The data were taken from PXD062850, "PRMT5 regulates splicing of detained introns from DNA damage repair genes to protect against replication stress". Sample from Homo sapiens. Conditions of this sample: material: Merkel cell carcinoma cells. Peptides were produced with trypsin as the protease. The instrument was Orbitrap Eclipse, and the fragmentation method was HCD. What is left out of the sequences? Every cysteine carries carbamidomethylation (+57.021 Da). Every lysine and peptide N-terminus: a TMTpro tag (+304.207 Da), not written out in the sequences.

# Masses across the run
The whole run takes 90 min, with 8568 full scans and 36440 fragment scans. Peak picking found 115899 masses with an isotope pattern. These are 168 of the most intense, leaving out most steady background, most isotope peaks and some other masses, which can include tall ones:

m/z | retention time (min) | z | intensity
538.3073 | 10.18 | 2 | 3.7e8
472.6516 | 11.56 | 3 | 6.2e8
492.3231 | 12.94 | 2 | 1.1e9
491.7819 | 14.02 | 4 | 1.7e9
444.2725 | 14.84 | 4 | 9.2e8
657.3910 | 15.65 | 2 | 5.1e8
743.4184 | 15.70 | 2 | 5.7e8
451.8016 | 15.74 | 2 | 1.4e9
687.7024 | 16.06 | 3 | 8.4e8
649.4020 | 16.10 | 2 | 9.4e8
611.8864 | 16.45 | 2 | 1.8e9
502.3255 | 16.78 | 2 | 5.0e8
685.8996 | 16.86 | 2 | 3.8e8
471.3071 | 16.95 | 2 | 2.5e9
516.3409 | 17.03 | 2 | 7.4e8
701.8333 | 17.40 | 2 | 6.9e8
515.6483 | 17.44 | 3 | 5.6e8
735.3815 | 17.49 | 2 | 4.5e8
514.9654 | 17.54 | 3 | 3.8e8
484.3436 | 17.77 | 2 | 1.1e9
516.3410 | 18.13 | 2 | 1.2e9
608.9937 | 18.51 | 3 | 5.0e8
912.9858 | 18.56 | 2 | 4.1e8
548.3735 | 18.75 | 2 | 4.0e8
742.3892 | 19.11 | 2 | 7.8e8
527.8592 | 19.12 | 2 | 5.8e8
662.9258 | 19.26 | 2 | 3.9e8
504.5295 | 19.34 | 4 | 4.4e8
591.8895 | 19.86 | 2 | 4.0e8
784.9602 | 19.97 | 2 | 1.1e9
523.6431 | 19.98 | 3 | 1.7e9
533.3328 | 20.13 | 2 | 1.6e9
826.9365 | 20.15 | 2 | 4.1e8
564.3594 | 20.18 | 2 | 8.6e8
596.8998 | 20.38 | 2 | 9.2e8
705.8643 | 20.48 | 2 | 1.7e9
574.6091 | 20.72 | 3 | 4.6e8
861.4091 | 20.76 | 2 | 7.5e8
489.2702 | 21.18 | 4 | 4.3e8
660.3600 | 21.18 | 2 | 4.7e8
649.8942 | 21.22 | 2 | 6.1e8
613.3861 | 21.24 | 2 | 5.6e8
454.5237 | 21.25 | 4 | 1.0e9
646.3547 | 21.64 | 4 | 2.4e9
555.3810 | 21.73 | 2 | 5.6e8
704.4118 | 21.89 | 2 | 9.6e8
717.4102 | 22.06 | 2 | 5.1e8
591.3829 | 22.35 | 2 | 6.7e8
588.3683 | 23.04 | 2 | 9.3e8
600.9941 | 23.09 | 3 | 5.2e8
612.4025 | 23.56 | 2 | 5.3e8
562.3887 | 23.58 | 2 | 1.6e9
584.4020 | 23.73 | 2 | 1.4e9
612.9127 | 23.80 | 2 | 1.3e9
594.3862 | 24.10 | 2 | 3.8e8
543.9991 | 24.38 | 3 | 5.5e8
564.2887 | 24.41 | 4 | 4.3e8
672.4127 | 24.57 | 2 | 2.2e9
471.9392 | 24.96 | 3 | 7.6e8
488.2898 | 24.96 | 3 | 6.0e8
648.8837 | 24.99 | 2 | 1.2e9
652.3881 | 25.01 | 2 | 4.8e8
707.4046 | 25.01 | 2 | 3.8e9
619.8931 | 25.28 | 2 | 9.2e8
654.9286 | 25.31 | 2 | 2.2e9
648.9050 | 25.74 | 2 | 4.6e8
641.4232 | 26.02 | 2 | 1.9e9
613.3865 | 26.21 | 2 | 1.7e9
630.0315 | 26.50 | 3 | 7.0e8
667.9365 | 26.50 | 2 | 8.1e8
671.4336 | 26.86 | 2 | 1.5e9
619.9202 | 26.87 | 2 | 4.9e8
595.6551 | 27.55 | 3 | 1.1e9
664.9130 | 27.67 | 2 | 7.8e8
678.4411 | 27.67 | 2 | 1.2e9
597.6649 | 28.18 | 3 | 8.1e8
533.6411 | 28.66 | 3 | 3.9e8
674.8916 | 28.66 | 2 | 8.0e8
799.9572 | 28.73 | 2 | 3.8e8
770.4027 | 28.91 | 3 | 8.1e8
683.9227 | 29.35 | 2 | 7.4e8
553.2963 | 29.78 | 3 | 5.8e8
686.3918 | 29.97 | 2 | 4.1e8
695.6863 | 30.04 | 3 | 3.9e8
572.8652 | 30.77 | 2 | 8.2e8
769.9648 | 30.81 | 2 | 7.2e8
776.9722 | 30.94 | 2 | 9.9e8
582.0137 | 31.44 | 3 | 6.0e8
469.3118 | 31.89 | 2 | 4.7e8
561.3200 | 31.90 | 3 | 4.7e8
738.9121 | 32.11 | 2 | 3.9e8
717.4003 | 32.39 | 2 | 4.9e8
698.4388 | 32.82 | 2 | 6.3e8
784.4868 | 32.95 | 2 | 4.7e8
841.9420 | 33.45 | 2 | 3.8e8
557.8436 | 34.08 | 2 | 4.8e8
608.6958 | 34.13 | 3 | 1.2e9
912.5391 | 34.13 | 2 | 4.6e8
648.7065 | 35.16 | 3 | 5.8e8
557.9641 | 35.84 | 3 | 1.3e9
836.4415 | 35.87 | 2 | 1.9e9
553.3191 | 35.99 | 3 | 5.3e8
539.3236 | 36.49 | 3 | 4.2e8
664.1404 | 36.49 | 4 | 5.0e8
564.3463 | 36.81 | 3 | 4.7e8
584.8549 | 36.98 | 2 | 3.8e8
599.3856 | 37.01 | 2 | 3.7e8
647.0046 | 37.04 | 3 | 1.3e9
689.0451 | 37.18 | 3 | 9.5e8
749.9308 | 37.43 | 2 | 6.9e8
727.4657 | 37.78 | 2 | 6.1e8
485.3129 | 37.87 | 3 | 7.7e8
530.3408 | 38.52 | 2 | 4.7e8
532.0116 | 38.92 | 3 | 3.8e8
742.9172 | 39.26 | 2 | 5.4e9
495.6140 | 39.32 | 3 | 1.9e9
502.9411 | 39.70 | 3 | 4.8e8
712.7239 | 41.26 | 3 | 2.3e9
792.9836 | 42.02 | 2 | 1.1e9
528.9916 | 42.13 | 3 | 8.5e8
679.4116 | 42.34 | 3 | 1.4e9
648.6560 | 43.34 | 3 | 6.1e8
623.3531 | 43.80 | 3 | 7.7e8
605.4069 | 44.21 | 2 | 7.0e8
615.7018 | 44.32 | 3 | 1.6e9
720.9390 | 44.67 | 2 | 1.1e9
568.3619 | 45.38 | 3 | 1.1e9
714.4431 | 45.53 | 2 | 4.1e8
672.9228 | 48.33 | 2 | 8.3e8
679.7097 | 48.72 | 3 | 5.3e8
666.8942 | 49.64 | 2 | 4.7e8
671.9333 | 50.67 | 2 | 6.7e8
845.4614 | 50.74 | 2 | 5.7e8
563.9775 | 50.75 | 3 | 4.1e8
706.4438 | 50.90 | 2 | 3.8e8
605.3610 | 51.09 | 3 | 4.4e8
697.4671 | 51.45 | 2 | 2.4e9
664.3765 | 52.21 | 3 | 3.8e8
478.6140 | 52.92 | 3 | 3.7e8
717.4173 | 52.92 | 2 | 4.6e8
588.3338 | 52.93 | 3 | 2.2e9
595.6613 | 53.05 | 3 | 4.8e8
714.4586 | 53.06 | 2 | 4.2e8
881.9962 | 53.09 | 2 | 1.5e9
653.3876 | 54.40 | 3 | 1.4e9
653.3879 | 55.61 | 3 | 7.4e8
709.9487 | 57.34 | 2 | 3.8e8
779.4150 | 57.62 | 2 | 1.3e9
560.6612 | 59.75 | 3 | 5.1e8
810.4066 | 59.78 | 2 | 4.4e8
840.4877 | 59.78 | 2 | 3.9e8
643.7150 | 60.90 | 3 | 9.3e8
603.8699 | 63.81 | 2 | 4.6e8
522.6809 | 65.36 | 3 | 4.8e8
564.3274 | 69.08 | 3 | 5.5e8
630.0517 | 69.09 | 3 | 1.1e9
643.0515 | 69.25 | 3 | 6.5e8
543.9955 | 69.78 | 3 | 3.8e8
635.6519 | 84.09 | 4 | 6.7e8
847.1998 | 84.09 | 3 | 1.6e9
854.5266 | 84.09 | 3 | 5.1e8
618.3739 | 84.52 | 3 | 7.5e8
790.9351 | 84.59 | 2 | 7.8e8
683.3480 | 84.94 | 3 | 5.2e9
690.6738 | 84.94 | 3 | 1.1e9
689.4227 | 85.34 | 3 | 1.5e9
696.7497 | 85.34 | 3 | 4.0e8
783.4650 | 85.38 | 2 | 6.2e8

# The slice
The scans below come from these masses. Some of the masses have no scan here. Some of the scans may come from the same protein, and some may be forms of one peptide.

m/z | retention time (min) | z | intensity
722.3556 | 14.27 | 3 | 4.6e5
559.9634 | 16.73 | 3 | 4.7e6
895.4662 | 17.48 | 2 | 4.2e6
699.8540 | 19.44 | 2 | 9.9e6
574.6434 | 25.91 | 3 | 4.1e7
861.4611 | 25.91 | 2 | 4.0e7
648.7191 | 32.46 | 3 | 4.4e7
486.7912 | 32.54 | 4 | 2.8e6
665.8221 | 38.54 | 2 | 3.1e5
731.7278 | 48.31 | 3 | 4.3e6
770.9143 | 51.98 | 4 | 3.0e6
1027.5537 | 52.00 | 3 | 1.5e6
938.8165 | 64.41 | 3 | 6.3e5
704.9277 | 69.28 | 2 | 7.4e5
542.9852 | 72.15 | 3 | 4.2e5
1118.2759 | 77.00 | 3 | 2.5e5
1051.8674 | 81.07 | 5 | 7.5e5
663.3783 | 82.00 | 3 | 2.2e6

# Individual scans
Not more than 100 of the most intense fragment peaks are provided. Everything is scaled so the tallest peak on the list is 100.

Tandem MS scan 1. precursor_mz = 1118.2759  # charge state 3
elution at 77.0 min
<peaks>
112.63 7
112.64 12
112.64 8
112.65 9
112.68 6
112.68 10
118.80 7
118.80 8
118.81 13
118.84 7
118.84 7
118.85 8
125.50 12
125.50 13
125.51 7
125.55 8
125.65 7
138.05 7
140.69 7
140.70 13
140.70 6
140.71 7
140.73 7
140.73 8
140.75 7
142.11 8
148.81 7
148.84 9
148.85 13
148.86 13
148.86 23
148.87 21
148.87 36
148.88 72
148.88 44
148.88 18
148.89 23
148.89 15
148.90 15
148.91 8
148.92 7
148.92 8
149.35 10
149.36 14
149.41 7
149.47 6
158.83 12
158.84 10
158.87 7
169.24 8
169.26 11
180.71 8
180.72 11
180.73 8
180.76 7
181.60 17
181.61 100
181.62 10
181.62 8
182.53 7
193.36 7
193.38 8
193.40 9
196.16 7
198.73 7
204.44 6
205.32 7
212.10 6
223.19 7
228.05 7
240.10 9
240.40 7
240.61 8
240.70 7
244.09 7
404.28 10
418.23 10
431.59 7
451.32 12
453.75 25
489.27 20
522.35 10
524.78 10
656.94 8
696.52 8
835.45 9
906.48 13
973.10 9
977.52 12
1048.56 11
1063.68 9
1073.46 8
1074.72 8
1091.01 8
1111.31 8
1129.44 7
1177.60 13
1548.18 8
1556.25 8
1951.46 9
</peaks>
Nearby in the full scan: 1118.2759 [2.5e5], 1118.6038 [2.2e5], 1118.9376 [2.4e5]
Marked peaks: y1 +K at 451.32, y2 +A at 522.35, b1 +V at 404.28, b5 at 835.45, b6 +A at 906.48, b7 +A at 977.52, b8 +A at 1048.56, b9 +E at 1177.60
Possible peptides:
1. VSTDQAAAEQLSLVQAELQTQWEAK: 90%

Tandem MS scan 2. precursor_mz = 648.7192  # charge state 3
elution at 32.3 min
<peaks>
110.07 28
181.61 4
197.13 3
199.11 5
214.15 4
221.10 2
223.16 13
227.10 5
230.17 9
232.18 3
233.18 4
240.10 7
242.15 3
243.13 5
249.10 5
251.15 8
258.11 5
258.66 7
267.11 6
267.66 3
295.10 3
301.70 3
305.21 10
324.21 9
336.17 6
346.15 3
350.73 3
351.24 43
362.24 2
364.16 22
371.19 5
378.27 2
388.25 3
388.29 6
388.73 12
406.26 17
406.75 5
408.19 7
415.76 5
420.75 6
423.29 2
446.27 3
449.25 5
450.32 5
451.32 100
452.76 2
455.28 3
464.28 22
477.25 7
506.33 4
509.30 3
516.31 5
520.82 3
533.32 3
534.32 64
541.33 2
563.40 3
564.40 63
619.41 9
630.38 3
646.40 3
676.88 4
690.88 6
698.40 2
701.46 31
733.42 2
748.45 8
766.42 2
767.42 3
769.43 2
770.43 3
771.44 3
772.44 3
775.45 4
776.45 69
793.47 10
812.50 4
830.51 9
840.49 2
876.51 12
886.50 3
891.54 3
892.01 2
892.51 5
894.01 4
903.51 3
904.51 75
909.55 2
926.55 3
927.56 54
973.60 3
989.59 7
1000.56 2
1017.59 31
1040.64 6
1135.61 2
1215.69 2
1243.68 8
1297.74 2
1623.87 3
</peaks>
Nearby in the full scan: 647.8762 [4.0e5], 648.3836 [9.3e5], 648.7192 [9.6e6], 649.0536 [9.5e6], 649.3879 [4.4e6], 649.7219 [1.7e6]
Marked peaks: y1 +K at 451.32, y2 +I at 564.40, y3 +H at 701.46, y3²⁺ at 351.24, y4 +E at 830.51, y4²⁺ at 415.76, y5 +P at 927.56, y5²⁺ at 464.28, y6 +L at 1040.64, y6²⁺ at 520.82, y8 +EQ at 1297.74, b1 +T at 406.26, b2 +Q at 534.32, b4 +LE at 776.45, b5 +Q at 904.51, b6 +L at 1017.59, b8 +PE at 1243.68, b9²⁺ +H at 690.88, y4-H2O at 812.50, y4-H2O²⁺ at 406.75, y5-H2O at 909.55, y5-H2O²⁺ at 455.28, b2-H2O at 516.31, b3-NH3 at 630.38, b5-H2O at 886.50, b6-NH3 at 1000.56, a1 at 378.27, a2 at 506.33, a3 at 619.41, a4 at 748.45, a5 at 876.51, a6 at 989.59, a8 at 1215.69, internal PE-CO at 199.11, internal QL-CO at 214.15, internal HI-CO at 223.16, internal PE at 227.10, internal EQ-H2O at 240.10, internal QL at 242.15, internal LE at 243.13, internal EH-H2O at 249.10, internal HI at 251.15, internal EQ at 258.11, internal EH at 267.11, internal PEH-H2O at 346.15, internal PEH at 364.16, internal QLE at 371.19, internal LPEH at 477.25, H immonium at 110.07, intact tag at 305.21
Possible peptides:
1. TQLEQLPEHIK: 99%

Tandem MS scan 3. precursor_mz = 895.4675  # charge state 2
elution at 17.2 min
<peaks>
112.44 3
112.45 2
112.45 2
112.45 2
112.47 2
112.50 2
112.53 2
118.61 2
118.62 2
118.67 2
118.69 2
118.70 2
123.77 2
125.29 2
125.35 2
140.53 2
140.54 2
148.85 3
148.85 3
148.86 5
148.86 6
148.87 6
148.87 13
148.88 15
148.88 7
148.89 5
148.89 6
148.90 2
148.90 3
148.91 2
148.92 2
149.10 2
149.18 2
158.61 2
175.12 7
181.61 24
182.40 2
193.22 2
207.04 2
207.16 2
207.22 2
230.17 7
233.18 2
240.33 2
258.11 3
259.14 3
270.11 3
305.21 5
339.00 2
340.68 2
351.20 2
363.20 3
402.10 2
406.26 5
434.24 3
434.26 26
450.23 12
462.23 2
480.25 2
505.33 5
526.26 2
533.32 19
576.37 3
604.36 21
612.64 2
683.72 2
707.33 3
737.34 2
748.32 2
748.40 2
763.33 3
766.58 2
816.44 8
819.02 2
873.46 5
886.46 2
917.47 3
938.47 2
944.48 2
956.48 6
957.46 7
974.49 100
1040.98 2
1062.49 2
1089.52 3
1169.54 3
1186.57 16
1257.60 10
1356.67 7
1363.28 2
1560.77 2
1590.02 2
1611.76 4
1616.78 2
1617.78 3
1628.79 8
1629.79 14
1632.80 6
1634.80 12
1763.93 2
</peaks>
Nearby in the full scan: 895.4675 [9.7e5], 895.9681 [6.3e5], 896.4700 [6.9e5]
Marked peaks: y1 +R at 175.12, y3 +ST at 363.20, y4 +S at 450.23, y6 +QE at 707.33, y8 +PL at 917.47, y9 +G at 974.49, y10 +D at 1089.52, y11 +P at 1186.57, y12 +A at 1257.60, y13 +V at 1356.67, b1 +E at 434.26, b2 +V at 533.32, b3 +A at 604.36, b5 +PD at 816.44, b6 +G at 873.46, y2-NH3 at 259.14, y9-H2O at 956.48, y9-NH3 at 957.46, y11-NH3 at 1169.54, a1 at 406.26, a2 at 505.33, a3 at 576.37, p-H2O²⁺ at 886.46, internal QE at 258.11, internal PDG at 270.11, internal PDGPL at 480.25, intact tag at 305.21
Possible peptides:
1. EVAPDGPLQESSTR: 99%

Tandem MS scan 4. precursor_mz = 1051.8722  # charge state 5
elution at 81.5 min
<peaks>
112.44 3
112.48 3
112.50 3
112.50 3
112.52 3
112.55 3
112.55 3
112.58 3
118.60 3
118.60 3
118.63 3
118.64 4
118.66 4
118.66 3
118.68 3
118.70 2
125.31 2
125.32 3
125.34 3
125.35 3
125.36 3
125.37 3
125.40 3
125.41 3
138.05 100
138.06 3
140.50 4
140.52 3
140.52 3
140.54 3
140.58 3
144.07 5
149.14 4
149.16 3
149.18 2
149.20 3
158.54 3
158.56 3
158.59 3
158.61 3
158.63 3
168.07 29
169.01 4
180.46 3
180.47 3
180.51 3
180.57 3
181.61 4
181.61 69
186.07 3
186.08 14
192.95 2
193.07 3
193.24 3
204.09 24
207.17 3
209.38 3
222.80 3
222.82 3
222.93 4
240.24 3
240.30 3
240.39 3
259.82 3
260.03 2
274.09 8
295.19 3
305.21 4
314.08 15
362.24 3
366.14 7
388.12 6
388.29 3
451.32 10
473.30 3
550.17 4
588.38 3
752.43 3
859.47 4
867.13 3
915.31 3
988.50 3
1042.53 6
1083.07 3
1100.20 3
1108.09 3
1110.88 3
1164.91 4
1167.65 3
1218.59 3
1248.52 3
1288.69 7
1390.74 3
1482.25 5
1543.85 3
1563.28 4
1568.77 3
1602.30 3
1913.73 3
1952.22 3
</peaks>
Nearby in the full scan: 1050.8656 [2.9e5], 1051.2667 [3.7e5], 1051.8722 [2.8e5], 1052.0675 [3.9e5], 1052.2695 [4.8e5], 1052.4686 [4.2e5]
Marked peaks: no assignments
Possible peptides: unknown

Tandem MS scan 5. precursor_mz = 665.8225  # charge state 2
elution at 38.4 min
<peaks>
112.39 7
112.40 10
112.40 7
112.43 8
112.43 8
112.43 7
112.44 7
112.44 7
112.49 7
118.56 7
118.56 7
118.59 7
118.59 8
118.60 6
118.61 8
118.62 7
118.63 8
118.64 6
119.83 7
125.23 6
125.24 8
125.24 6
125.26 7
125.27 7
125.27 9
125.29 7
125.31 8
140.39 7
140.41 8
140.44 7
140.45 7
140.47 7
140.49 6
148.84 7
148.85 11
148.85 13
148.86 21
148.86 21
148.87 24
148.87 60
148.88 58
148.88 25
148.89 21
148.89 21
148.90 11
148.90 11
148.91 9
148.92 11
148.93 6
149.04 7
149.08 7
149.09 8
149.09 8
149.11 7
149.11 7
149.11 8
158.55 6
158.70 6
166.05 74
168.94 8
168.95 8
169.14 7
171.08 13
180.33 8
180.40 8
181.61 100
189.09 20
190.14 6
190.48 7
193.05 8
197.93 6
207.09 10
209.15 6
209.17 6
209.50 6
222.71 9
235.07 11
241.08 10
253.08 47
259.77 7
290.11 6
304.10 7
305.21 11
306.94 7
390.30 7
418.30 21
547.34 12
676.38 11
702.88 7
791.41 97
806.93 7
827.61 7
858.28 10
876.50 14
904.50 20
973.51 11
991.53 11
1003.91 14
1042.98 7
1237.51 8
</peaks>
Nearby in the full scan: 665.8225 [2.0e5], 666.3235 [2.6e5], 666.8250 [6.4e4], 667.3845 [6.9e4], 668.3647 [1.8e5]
Marked peaks: y1 +M[Oxidation] at 166.05, y2 +S at 253.08, b1 +L at 418.30, b2 +E at 547.34, b3 +E at 676.38, b4 +D at 791.41, b5 +I at 904.50, b6 +S at 991.53, y2-CH4SO at 189.09, y2-H2O at 235.07, b6-H2O at 973.51, a1 at 390.30, a5 at 876.50, intact tag at 305.21
Possible peptides:
1. LEEDISSSM[Oxidation]: 99%

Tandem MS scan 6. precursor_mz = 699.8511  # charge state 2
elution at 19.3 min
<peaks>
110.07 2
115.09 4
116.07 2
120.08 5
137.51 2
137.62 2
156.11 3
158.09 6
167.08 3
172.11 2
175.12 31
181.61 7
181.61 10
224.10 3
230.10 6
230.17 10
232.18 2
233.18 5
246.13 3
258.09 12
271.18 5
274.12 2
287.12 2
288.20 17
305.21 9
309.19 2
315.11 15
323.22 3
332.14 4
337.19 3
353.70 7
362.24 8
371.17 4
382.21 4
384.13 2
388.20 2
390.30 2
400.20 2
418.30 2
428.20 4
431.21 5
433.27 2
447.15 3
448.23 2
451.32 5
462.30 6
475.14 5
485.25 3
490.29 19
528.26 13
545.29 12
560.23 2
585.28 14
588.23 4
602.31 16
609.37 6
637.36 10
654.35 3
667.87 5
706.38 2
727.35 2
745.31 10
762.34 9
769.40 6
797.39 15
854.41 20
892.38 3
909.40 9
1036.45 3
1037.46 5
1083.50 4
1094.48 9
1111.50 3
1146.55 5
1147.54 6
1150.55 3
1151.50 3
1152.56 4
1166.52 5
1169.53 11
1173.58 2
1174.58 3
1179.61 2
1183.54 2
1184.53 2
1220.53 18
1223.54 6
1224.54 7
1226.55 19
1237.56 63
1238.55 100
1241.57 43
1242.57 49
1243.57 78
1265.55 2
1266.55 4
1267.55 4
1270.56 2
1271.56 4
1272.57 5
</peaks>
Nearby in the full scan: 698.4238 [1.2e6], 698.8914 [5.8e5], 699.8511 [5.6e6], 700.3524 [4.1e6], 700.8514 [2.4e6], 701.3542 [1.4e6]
Marked peaks: y1 +R at 175.12, y2 +L at 288.20, y3 +C at 448.23, y4 +P at 545.29, y5 +G at 602.31, y6 +C at 762.34, y7 +F at 909.40, y8 +Q at 1037.46, b1 +G at 362.24, b2 +Q at 490.29, b3 +F at 637.36, b4 +C at 797.39, b5 +G at 854.41, b7 +PC at 1111.50, y1-NH3 at 158.09, y2-NH3 at 271.18, y3-NH3 at 431.21, y4-NH3 at 528.26, y5-NH3 at 585.28, y6-NH3 at 745.31, y7-NH3 at 892.38, a2 at 462.30, a3 at 609.37, a4 at 769.40, a7 at 1083.50, internal CGP at 315.11, internal PCL at 371.17, internal GPCL at 428.20, internal CGPC at 475.14, F immonium at 120.08, intact tag at 305.21
Possible peptides:
1. GQFCGPCLR: 99%

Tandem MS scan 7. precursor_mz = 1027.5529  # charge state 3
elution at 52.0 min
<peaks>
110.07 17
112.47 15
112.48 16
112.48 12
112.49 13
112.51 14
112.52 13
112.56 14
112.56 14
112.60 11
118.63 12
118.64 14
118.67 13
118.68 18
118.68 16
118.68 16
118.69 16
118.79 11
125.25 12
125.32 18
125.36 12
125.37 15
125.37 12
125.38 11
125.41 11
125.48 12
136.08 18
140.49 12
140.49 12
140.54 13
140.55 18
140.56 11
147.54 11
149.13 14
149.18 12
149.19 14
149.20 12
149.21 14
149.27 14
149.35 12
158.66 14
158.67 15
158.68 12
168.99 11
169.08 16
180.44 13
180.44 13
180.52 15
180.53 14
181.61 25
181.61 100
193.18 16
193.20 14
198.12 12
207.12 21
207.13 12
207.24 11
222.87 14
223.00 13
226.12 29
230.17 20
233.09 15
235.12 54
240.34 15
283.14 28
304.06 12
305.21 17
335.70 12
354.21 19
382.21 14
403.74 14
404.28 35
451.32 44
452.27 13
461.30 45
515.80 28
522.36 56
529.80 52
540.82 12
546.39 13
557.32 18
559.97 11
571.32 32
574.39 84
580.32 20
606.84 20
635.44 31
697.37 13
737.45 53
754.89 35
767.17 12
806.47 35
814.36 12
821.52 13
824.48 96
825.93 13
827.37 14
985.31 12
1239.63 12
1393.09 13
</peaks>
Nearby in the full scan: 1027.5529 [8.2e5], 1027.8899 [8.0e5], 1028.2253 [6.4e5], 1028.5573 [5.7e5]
Marked peaks: y1 +K at 451.32, y2 +A at 522.36, y3 +L at 635.44, y4 +W at 821.52, b1 +V at 404.28, b2 +G at 461.30, b3 +I at 574.39, b4 +Y at 737.45, b5 +S at 824.48, b7²⁺ +PH at 529.80, b8²⁺ +T at 580.32, b10²⁺ +AY at 697.37, b11²⁺ +D at 754.89, b13²⁺ +AA at 825.93, b5-H2O at 806.47, b8-H2O²⁺ at 571.32, b9-H2O²⁺ at 606.84, a3 at 546.39, internal PQG at 283.14, internal PQGV at 382.21, H immonium at 110.07, Y immonium at 136.08, intact tag at 305.21
Possible peptides:
1. VGIYSPHTAYDAAPQGVNNWLAK: 99%

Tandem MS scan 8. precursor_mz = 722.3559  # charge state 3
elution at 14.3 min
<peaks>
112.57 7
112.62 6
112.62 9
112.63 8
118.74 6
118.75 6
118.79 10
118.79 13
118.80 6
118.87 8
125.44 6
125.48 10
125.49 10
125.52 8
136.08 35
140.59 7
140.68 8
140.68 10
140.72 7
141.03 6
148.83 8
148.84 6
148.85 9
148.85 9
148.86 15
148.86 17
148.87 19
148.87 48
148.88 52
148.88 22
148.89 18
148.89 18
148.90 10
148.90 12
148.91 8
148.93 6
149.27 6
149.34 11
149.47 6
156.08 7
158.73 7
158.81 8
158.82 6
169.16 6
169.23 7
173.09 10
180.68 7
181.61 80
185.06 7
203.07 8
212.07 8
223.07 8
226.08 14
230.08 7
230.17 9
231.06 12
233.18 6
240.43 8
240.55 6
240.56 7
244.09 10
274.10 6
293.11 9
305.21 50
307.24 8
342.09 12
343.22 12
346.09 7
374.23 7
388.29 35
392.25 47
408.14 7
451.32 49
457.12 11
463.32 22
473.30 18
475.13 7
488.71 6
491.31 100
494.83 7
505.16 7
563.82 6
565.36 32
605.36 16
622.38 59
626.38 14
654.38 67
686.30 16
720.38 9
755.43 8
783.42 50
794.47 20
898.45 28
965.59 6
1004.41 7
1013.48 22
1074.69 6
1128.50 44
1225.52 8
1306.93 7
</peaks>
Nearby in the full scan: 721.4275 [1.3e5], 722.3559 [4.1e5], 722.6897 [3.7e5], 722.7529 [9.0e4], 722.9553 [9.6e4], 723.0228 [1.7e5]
Marked peaks: y1 +K at 451.32, y2 +N at 565.36, y3 +G at 622.38, y5 +AT at 794.47, b1 +S at 392.25, b2 +V at 491.31, b3 +Y at 654.38, b4 +E at 783.42, b5 +D at 898.45, b6 +D at 1013.48, b7 +D at 1128.50, y3-NH3 at 605.36, b2-H2O at 473.30, b8-NH3 at 1225.52, a2 at 463.32, a3 at 626.38, a4 at 755.43, internal DDD at 346.09, internal YED at 408.14, internal EDDD at 475.13, Y immonium at 136.08, intact tag at 305.21
Possible peptides:
1. SVYEDDDNEATGNK: 99%

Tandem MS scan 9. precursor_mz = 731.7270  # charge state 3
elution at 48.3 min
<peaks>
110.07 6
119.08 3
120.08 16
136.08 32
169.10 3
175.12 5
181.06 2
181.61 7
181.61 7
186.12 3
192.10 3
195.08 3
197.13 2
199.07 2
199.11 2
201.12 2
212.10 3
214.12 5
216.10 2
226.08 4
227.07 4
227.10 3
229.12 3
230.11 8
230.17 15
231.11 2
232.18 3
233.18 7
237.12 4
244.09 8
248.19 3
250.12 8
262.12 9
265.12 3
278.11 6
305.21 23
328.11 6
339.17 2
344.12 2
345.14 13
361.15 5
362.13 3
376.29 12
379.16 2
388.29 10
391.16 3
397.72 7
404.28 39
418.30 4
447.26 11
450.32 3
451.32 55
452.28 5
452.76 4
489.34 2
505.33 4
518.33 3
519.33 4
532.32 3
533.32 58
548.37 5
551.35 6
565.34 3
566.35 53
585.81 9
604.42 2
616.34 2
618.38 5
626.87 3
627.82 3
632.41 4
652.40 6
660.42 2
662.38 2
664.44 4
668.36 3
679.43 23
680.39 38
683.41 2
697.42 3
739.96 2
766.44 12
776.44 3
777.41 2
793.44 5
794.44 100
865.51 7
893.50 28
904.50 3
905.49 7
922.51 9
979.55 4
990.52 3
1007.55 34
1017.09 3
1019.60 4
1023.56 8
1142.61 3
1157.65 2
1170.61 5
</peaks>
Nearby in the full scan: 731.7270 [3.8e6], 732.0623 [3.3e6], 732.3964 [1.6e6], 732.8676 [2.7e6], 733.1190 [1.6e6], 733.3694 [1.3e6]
Marked peaks: y1 +K at 451.32, y2 +D at 566.35, y3 +L at 679.43, y5 +QD at 922.51, y6 +T at 1023.56, b1 +V at 404.28, b2 +E at 533.32, b3 +F at 680.39, b4 +N at 794.44, b5 +V at 893.50, b6 +N at 1007.55, b7 +Y at 1170.61, y5-H2O at 904.50, y5-NH3 at 905.49, y5-H2O²⁺ at 452.76, b3-H2O at 662.38, b4-NH3 at 777.41, b6-NH3 at 990.52, a1 at 376.29, a2 at 505.33, a3 at 652.40, a4 at 766.44, a5 at 865.51, a6 at 979.55, a7 at 1142.61, internal NV-CO at 186.12, internal DL-CO at 201.12, internal TQ-H2O at 212.10, internal NV at 214.12, internal QD-CO at 216.10, internal DL at 229.12, internal TQ at 230.11, internal YT-CO at 237.12, internal QD at 244.09, internal NY-CO at 250.12, internal FN at 262.12, internal YT at 265.12, internal NY at 278.11, internal TQD at 345.14, internal NYT-H2O at 361.15, internal NYT at 379.16, internal EFN at 391.16, F immonium at 120.08, Y immonium at 136.08, intact tag at 305.21
Possible peptides:
1. VEFNVNYTQDLDK: 99%

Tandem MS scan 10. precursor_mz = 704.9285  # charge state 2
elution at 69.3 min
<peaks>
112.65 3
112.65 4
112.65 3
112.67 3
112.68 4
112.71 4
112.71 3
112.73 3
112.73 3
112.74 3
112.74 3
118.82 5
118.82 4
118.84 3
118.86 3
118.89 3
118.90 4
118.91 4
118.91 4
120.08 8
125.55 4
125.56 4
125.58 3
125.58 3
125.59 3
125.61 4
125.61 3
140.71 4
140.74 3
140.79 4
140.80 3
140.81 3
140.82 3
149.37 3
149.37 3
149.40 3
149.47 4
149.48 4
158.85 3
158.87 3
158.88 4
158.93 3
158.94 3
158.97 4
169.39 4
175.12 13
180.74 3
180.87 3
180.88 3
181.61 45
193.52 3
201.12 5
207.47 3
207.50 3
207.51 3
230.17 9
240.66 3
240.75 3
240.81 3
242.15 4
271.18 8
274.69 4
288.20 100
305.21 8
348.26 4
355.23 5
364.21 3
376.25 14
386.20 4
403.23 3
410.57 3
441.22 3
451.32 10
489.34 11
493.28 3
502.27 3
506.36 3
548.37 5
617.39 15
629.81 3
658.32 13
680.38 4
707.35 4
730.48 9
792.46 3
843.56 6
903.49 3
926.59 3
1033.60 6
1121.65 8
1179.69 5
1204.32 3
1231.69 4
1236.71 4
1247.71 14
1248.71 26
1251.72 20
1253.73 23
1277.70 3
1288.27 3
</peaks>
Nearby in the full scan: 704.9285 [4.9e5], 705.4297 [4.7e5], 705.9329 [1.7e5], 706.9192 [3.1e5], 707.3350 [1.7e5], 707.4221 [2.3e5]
Marked peaks: y1 +R at 175.12, y2 +L at 288.20, y3 +D at 403.23, y6 +LLY at 792.46, y8 +LQ at 1033.60, b1 +A at 376.25, b2 +L at 489.34, b3 +Q at 617.39, b4 +L at 730.48, b5 +L at 843.56, b7 +YD at 1121.65, y2-NH3 at 271.18, y3-NH3 at 386.20, y7-NH3 at 903.49, a1 at 348.26, internal LQL at 355.23, intact tag at 305.21
Possible peptides:
1. ALQLLYDLR: 99%

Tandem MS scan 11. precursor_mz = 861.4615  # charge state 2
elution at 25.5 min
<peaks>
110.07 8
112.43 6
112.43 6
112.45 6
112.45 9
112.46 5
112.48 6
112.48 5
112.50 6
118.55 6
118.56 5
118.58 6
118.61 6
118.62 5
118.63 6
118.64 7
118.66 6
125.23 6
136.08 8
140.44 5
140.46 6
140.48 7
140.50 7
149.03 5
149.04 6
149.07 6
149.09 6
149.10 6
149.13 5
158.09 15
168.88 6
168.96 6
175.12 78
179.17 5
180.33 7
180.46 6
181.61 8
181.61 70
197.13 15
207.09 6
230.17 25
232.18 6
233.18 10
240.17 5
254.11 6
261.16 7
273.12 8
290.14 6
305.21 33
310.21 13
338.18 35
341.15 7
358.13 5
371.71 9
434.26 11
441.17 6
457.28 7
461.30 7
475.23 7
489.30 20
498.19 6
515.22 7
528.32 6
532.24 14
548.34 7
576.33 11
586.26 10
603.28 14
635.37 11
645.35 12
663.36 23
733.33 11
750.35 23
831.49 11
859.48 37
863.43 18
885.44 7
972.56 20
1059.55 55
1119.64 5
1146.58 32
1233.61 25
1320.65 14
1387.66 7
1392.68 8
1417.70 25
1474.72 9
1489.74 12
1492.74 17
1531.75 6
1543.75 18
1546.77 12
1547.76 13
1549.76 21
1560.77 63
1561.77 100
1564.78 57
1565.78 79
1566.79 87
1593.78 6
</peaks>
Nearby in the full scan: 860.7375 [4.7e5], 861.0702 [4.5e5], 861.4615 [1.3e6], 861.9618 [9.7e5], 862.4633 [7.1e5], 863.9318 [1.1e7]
Marked peaks: y1 +R at 175.12, y2 +D at 290.14, y4 +GQ at 475.23, y5 +G at 532.24, y6 +A at 603.28, y7 +F at 750.35, y8 +I at 863.43, y10 +PV at 1059.55, y11 +S at 1146.58, y12 +S at 1233.61, y13 +S at 1320.65, b2 +PS at 489.30, b3 +S at 576.33, b4 +S at 663.36, b6 +PV at 859.48, b7 +I at 972.56, b8 +F at 1119.64, y1-NH3 at 158.09, y2-NH3 at 273.12, y5-NH3 at 515.22, y6-NH3 at 586.26, y7-NH3 at 733.33, b4-H2O at 645.35, a2 at 461.30, a3 at 548.34, a4 at 635.37, a6 at 831.49, internal PVI at 310.21, internal GGQD at 358.13, internal PVIF at 457.28, internal PVIFA at 528.32, intact tag at 305.21
Possible peptides:
1. PSSSPVIFAGGQDR: 99%

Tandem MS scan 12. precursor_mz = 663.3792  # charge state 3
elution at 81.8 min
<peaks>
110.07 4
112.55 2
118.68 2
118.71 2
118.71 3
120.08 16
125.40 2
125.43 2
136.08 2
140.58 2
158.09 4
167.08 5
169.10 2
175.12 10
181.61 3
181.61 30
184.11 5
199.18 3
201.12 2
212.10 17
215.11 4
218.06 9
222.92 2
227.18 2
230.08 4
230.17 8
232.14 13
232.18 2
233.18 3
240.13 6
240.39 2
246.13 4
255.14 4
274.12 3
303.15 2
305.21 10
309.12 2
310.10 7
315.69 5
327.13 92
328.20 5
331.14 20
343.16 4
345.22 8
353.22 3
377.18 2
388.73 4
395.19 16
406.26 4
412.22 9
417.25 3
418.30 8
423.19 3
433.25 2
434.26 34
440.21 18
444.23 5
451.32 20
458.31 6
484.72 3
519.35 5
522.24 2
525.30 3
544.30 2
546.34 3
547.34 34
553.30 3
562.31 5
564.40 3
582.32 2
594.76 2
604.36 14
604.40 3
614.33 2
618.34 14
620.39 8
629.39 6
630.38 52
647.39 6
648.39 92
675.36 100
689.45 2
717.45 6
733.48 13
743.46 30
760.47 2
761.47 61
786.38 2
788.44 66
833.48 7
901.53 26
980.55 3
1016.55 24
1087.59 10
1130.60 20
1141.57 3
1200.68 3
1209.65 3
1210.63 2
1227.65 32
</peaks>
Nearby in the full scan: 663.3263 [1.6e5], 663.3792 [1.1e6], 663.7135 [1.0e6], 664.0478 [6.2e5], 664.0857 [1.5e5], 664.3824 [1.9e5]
Marked peaks: y1 +R at 175.12, y2 +G at 232.14, y3 +I at 345.22, y4 +I at 458.31, y5 +C at 618.34, y6 +G at 675.36, y7 +I at 788.44, y8 +L at 901.53, y9 +D at 1016.55, y10 +N at 1130.60, y11 +P at 1227.65, y11²⁺ at 614.33, b1 +E at 434.26, b2 +L at 547.34, b3 +T at 648.39, b4 +I at 761.47, b7 +PND at 1087.59, b8 +L at 1200.68, y1-NH3 at 158.09, y2-NH3 at 215.11, y3-NH3 at 328.20, y11-H2O at 1209.65, y11-NH3 at 1210.63, b3-H2O at 630.38, b4-H2O at 743.46, a1 at 406.26, a2 at 519.35, a3 at 620.39, a4 at 733.48, internal PN-CO at 184.11, internal LI-CO at 199.18, internal PN at 212.10, internal GC at 218.06, internal LI at 227.18, internal ND at 230.08, internal CI-CO at 246.13, internal CI at 274.12, internal PND at 327.13, internal IGC at 331.14, internal NDL at 343.16, internal IPND at 440.21, internal LIGC at 444.23, internal PNDLI at 553.30, intact tag at 305.21
Possible peptides:
1. ELTIPNDLIGCIIGR: 99%

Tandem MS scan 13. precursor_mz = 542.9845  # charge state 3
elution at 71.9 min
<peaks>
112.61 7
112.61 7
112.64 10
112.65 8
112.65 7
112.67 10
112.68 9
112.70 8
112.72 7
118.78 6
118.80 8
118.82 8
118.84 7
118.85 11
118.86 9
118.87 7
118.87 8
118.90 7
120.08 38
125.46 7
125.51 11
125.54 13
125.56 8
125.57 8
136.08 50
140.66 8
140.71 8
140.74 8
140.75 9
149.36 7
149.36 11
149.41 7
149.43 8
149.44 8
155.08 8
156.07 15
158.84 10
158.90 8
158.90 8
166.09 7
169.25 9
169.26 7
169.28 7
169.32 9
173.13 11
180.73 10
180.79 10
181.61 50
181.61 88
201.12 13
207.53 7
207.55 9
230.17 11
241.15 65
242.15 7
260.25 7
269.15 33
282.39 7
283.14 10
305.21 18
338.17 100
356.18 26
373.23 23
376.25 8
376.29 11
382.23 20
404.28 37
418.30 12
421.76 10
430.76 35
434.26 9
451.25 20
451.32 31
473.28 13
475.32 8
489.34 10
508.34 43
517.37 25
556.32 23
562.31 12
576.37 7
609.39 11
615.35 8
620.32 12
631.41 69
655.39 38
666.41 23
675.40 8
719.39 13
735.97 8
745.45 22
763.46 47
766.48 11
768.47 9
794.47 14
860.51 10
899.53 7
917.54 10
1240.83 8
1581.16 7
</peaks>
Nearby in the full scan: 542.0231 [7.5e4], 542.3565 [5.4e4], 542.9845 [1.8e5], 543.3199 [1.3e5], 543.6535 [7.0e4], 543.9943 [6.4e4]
Marked peaks: no assignments
Possible peptides: unidentified

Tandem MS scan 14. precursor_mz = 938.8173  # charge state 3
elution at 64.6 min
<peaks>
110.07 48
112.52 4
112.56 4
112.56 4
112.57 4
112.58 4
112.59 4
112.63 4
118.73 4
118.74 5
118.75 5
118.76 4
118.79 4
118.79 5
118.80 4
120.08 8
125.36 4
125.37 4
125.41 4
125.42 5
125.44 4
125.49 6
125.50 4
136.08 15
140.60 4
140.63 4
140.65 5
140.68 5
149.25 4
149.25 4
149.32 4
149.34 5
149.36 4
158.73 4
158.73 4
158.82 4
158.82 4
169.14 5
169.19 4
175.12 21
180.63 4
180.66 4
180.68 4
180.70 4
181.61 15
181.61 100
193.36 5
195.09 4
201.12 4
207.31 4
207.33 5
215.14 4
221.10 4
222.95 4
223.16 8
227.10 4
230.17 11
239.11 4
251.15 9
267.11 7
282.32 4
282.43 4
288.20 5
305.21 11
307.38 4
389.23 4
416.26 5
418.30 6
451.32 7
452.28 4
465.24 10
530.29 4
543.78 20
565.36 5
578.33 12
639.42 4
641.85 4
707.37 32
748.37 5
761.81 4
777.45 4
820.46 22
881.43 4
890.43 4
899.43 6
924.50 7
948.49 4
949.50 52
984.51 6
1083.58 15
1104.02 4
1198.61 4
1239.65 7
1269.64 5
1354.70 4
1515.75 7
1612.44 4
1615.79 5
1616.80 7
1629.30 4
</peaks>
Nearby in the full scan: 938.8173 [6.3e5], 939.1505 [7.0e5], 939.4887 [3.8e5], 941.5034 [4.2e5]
Marked peaks: y1 +R at 175.12, y3 +IQ at 416.26, y7 at 984.51, y8 +V at 1083.58, y9 +D at 1198.61, y10 +A at 1269.64, y14 at 1615.79, b1 +C at 465.24, b2 +L at 578.33, b3 +E at 707.37, b4 +L at 820.46, b5 +E at 949.50, b6²⁺ +H at 543.78, b8-H2O²⁺ at 641.85, H immonium at 110.07, Y immonium at 136.08, intact tag at 305.21, y14 isotope at 1616.80
Possible peptides:
1. CLELEHLTGSTADVYLEYIQR: 99%

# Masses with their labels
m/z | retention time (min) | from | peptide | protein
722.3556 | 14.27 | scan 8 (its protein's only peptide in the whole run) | SVYEDDDNEATGNK | ADGRL3 (rests on one peptide)
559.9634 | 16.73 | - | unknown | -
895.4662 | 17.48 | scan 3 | EVAPDGPLQESSTR | FKBP15
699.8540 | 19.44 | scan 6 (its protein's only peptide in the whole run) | GQFCGPCLR | CDCA7 (or a close relative) (rests on one peptide)
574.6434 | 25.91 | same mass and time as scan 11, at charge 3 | PSSSPVIFAGGQDR | PCBP2
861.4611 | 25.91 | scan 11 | PSSSPVIFAGGQDR | PCBP2
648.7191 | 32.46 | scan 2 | TQLEQLPEHIK | MRPS10
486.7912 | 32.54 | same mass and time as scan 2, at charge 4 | TQLEQLPEHIK | MRPS10
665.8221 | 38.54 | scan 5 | LEEDISSSM[Oxidation] | PCBP2
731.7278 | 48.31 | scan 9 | VEFNVNYTQDLDK | NIF3L1
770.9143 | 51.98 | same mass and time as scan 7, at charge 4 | VGIYSPHTAYDAAPQGVNNWLAK | NIF3L1
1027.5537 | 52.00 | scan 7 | VGIYSPHTAYDAAPQGVNNWLAK | NIF3L1
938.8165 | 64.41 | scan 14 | CLELEHLTGSTADVYLEYIQR | MRPS10
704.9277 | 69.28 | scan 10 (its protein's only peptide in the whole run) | ALQLLYDLR | COG1 (rests on one peptide)
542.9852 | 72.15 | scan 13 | unknown | -
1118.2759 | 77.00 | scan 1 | VSTDQAAAEQLSLVQAELQTQWEAK | FKBP15
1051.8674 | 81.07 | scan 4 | unknown | -
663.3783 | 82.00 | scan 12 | ELTIPNDLIGCIIGR | PCBP2 (or a close relative)

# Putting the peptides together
- Scans 1 and 3: 2 peptides of FK506-binding protein 15 (FKBP15, Q5T1M5). These scans cover residues 784-808 and 1082-1095 of its 1219 residues.
- Scans 2 and 14: 2 peptides of Small ribosomal subunit protein uS10m (MRPS10, P82664). These scans cover residues 142-162 and 175-185 of its 201 residues.
- Scans 5, 11 and 12: 3 peptides of Poly(rC)-binding protein 2 (PCBP2, Q15366). These scans cover residues 79-87, 186-199 and 291-305 of its 365 residues. 1 of the peptides could also come from a close relative.
- Scans 7 and 9: 2 peptides of NIF3-like protein 1 (NIF3L1, Q9GZT8). These scans cover residues 121-143 and 169-181 of its 377 residues.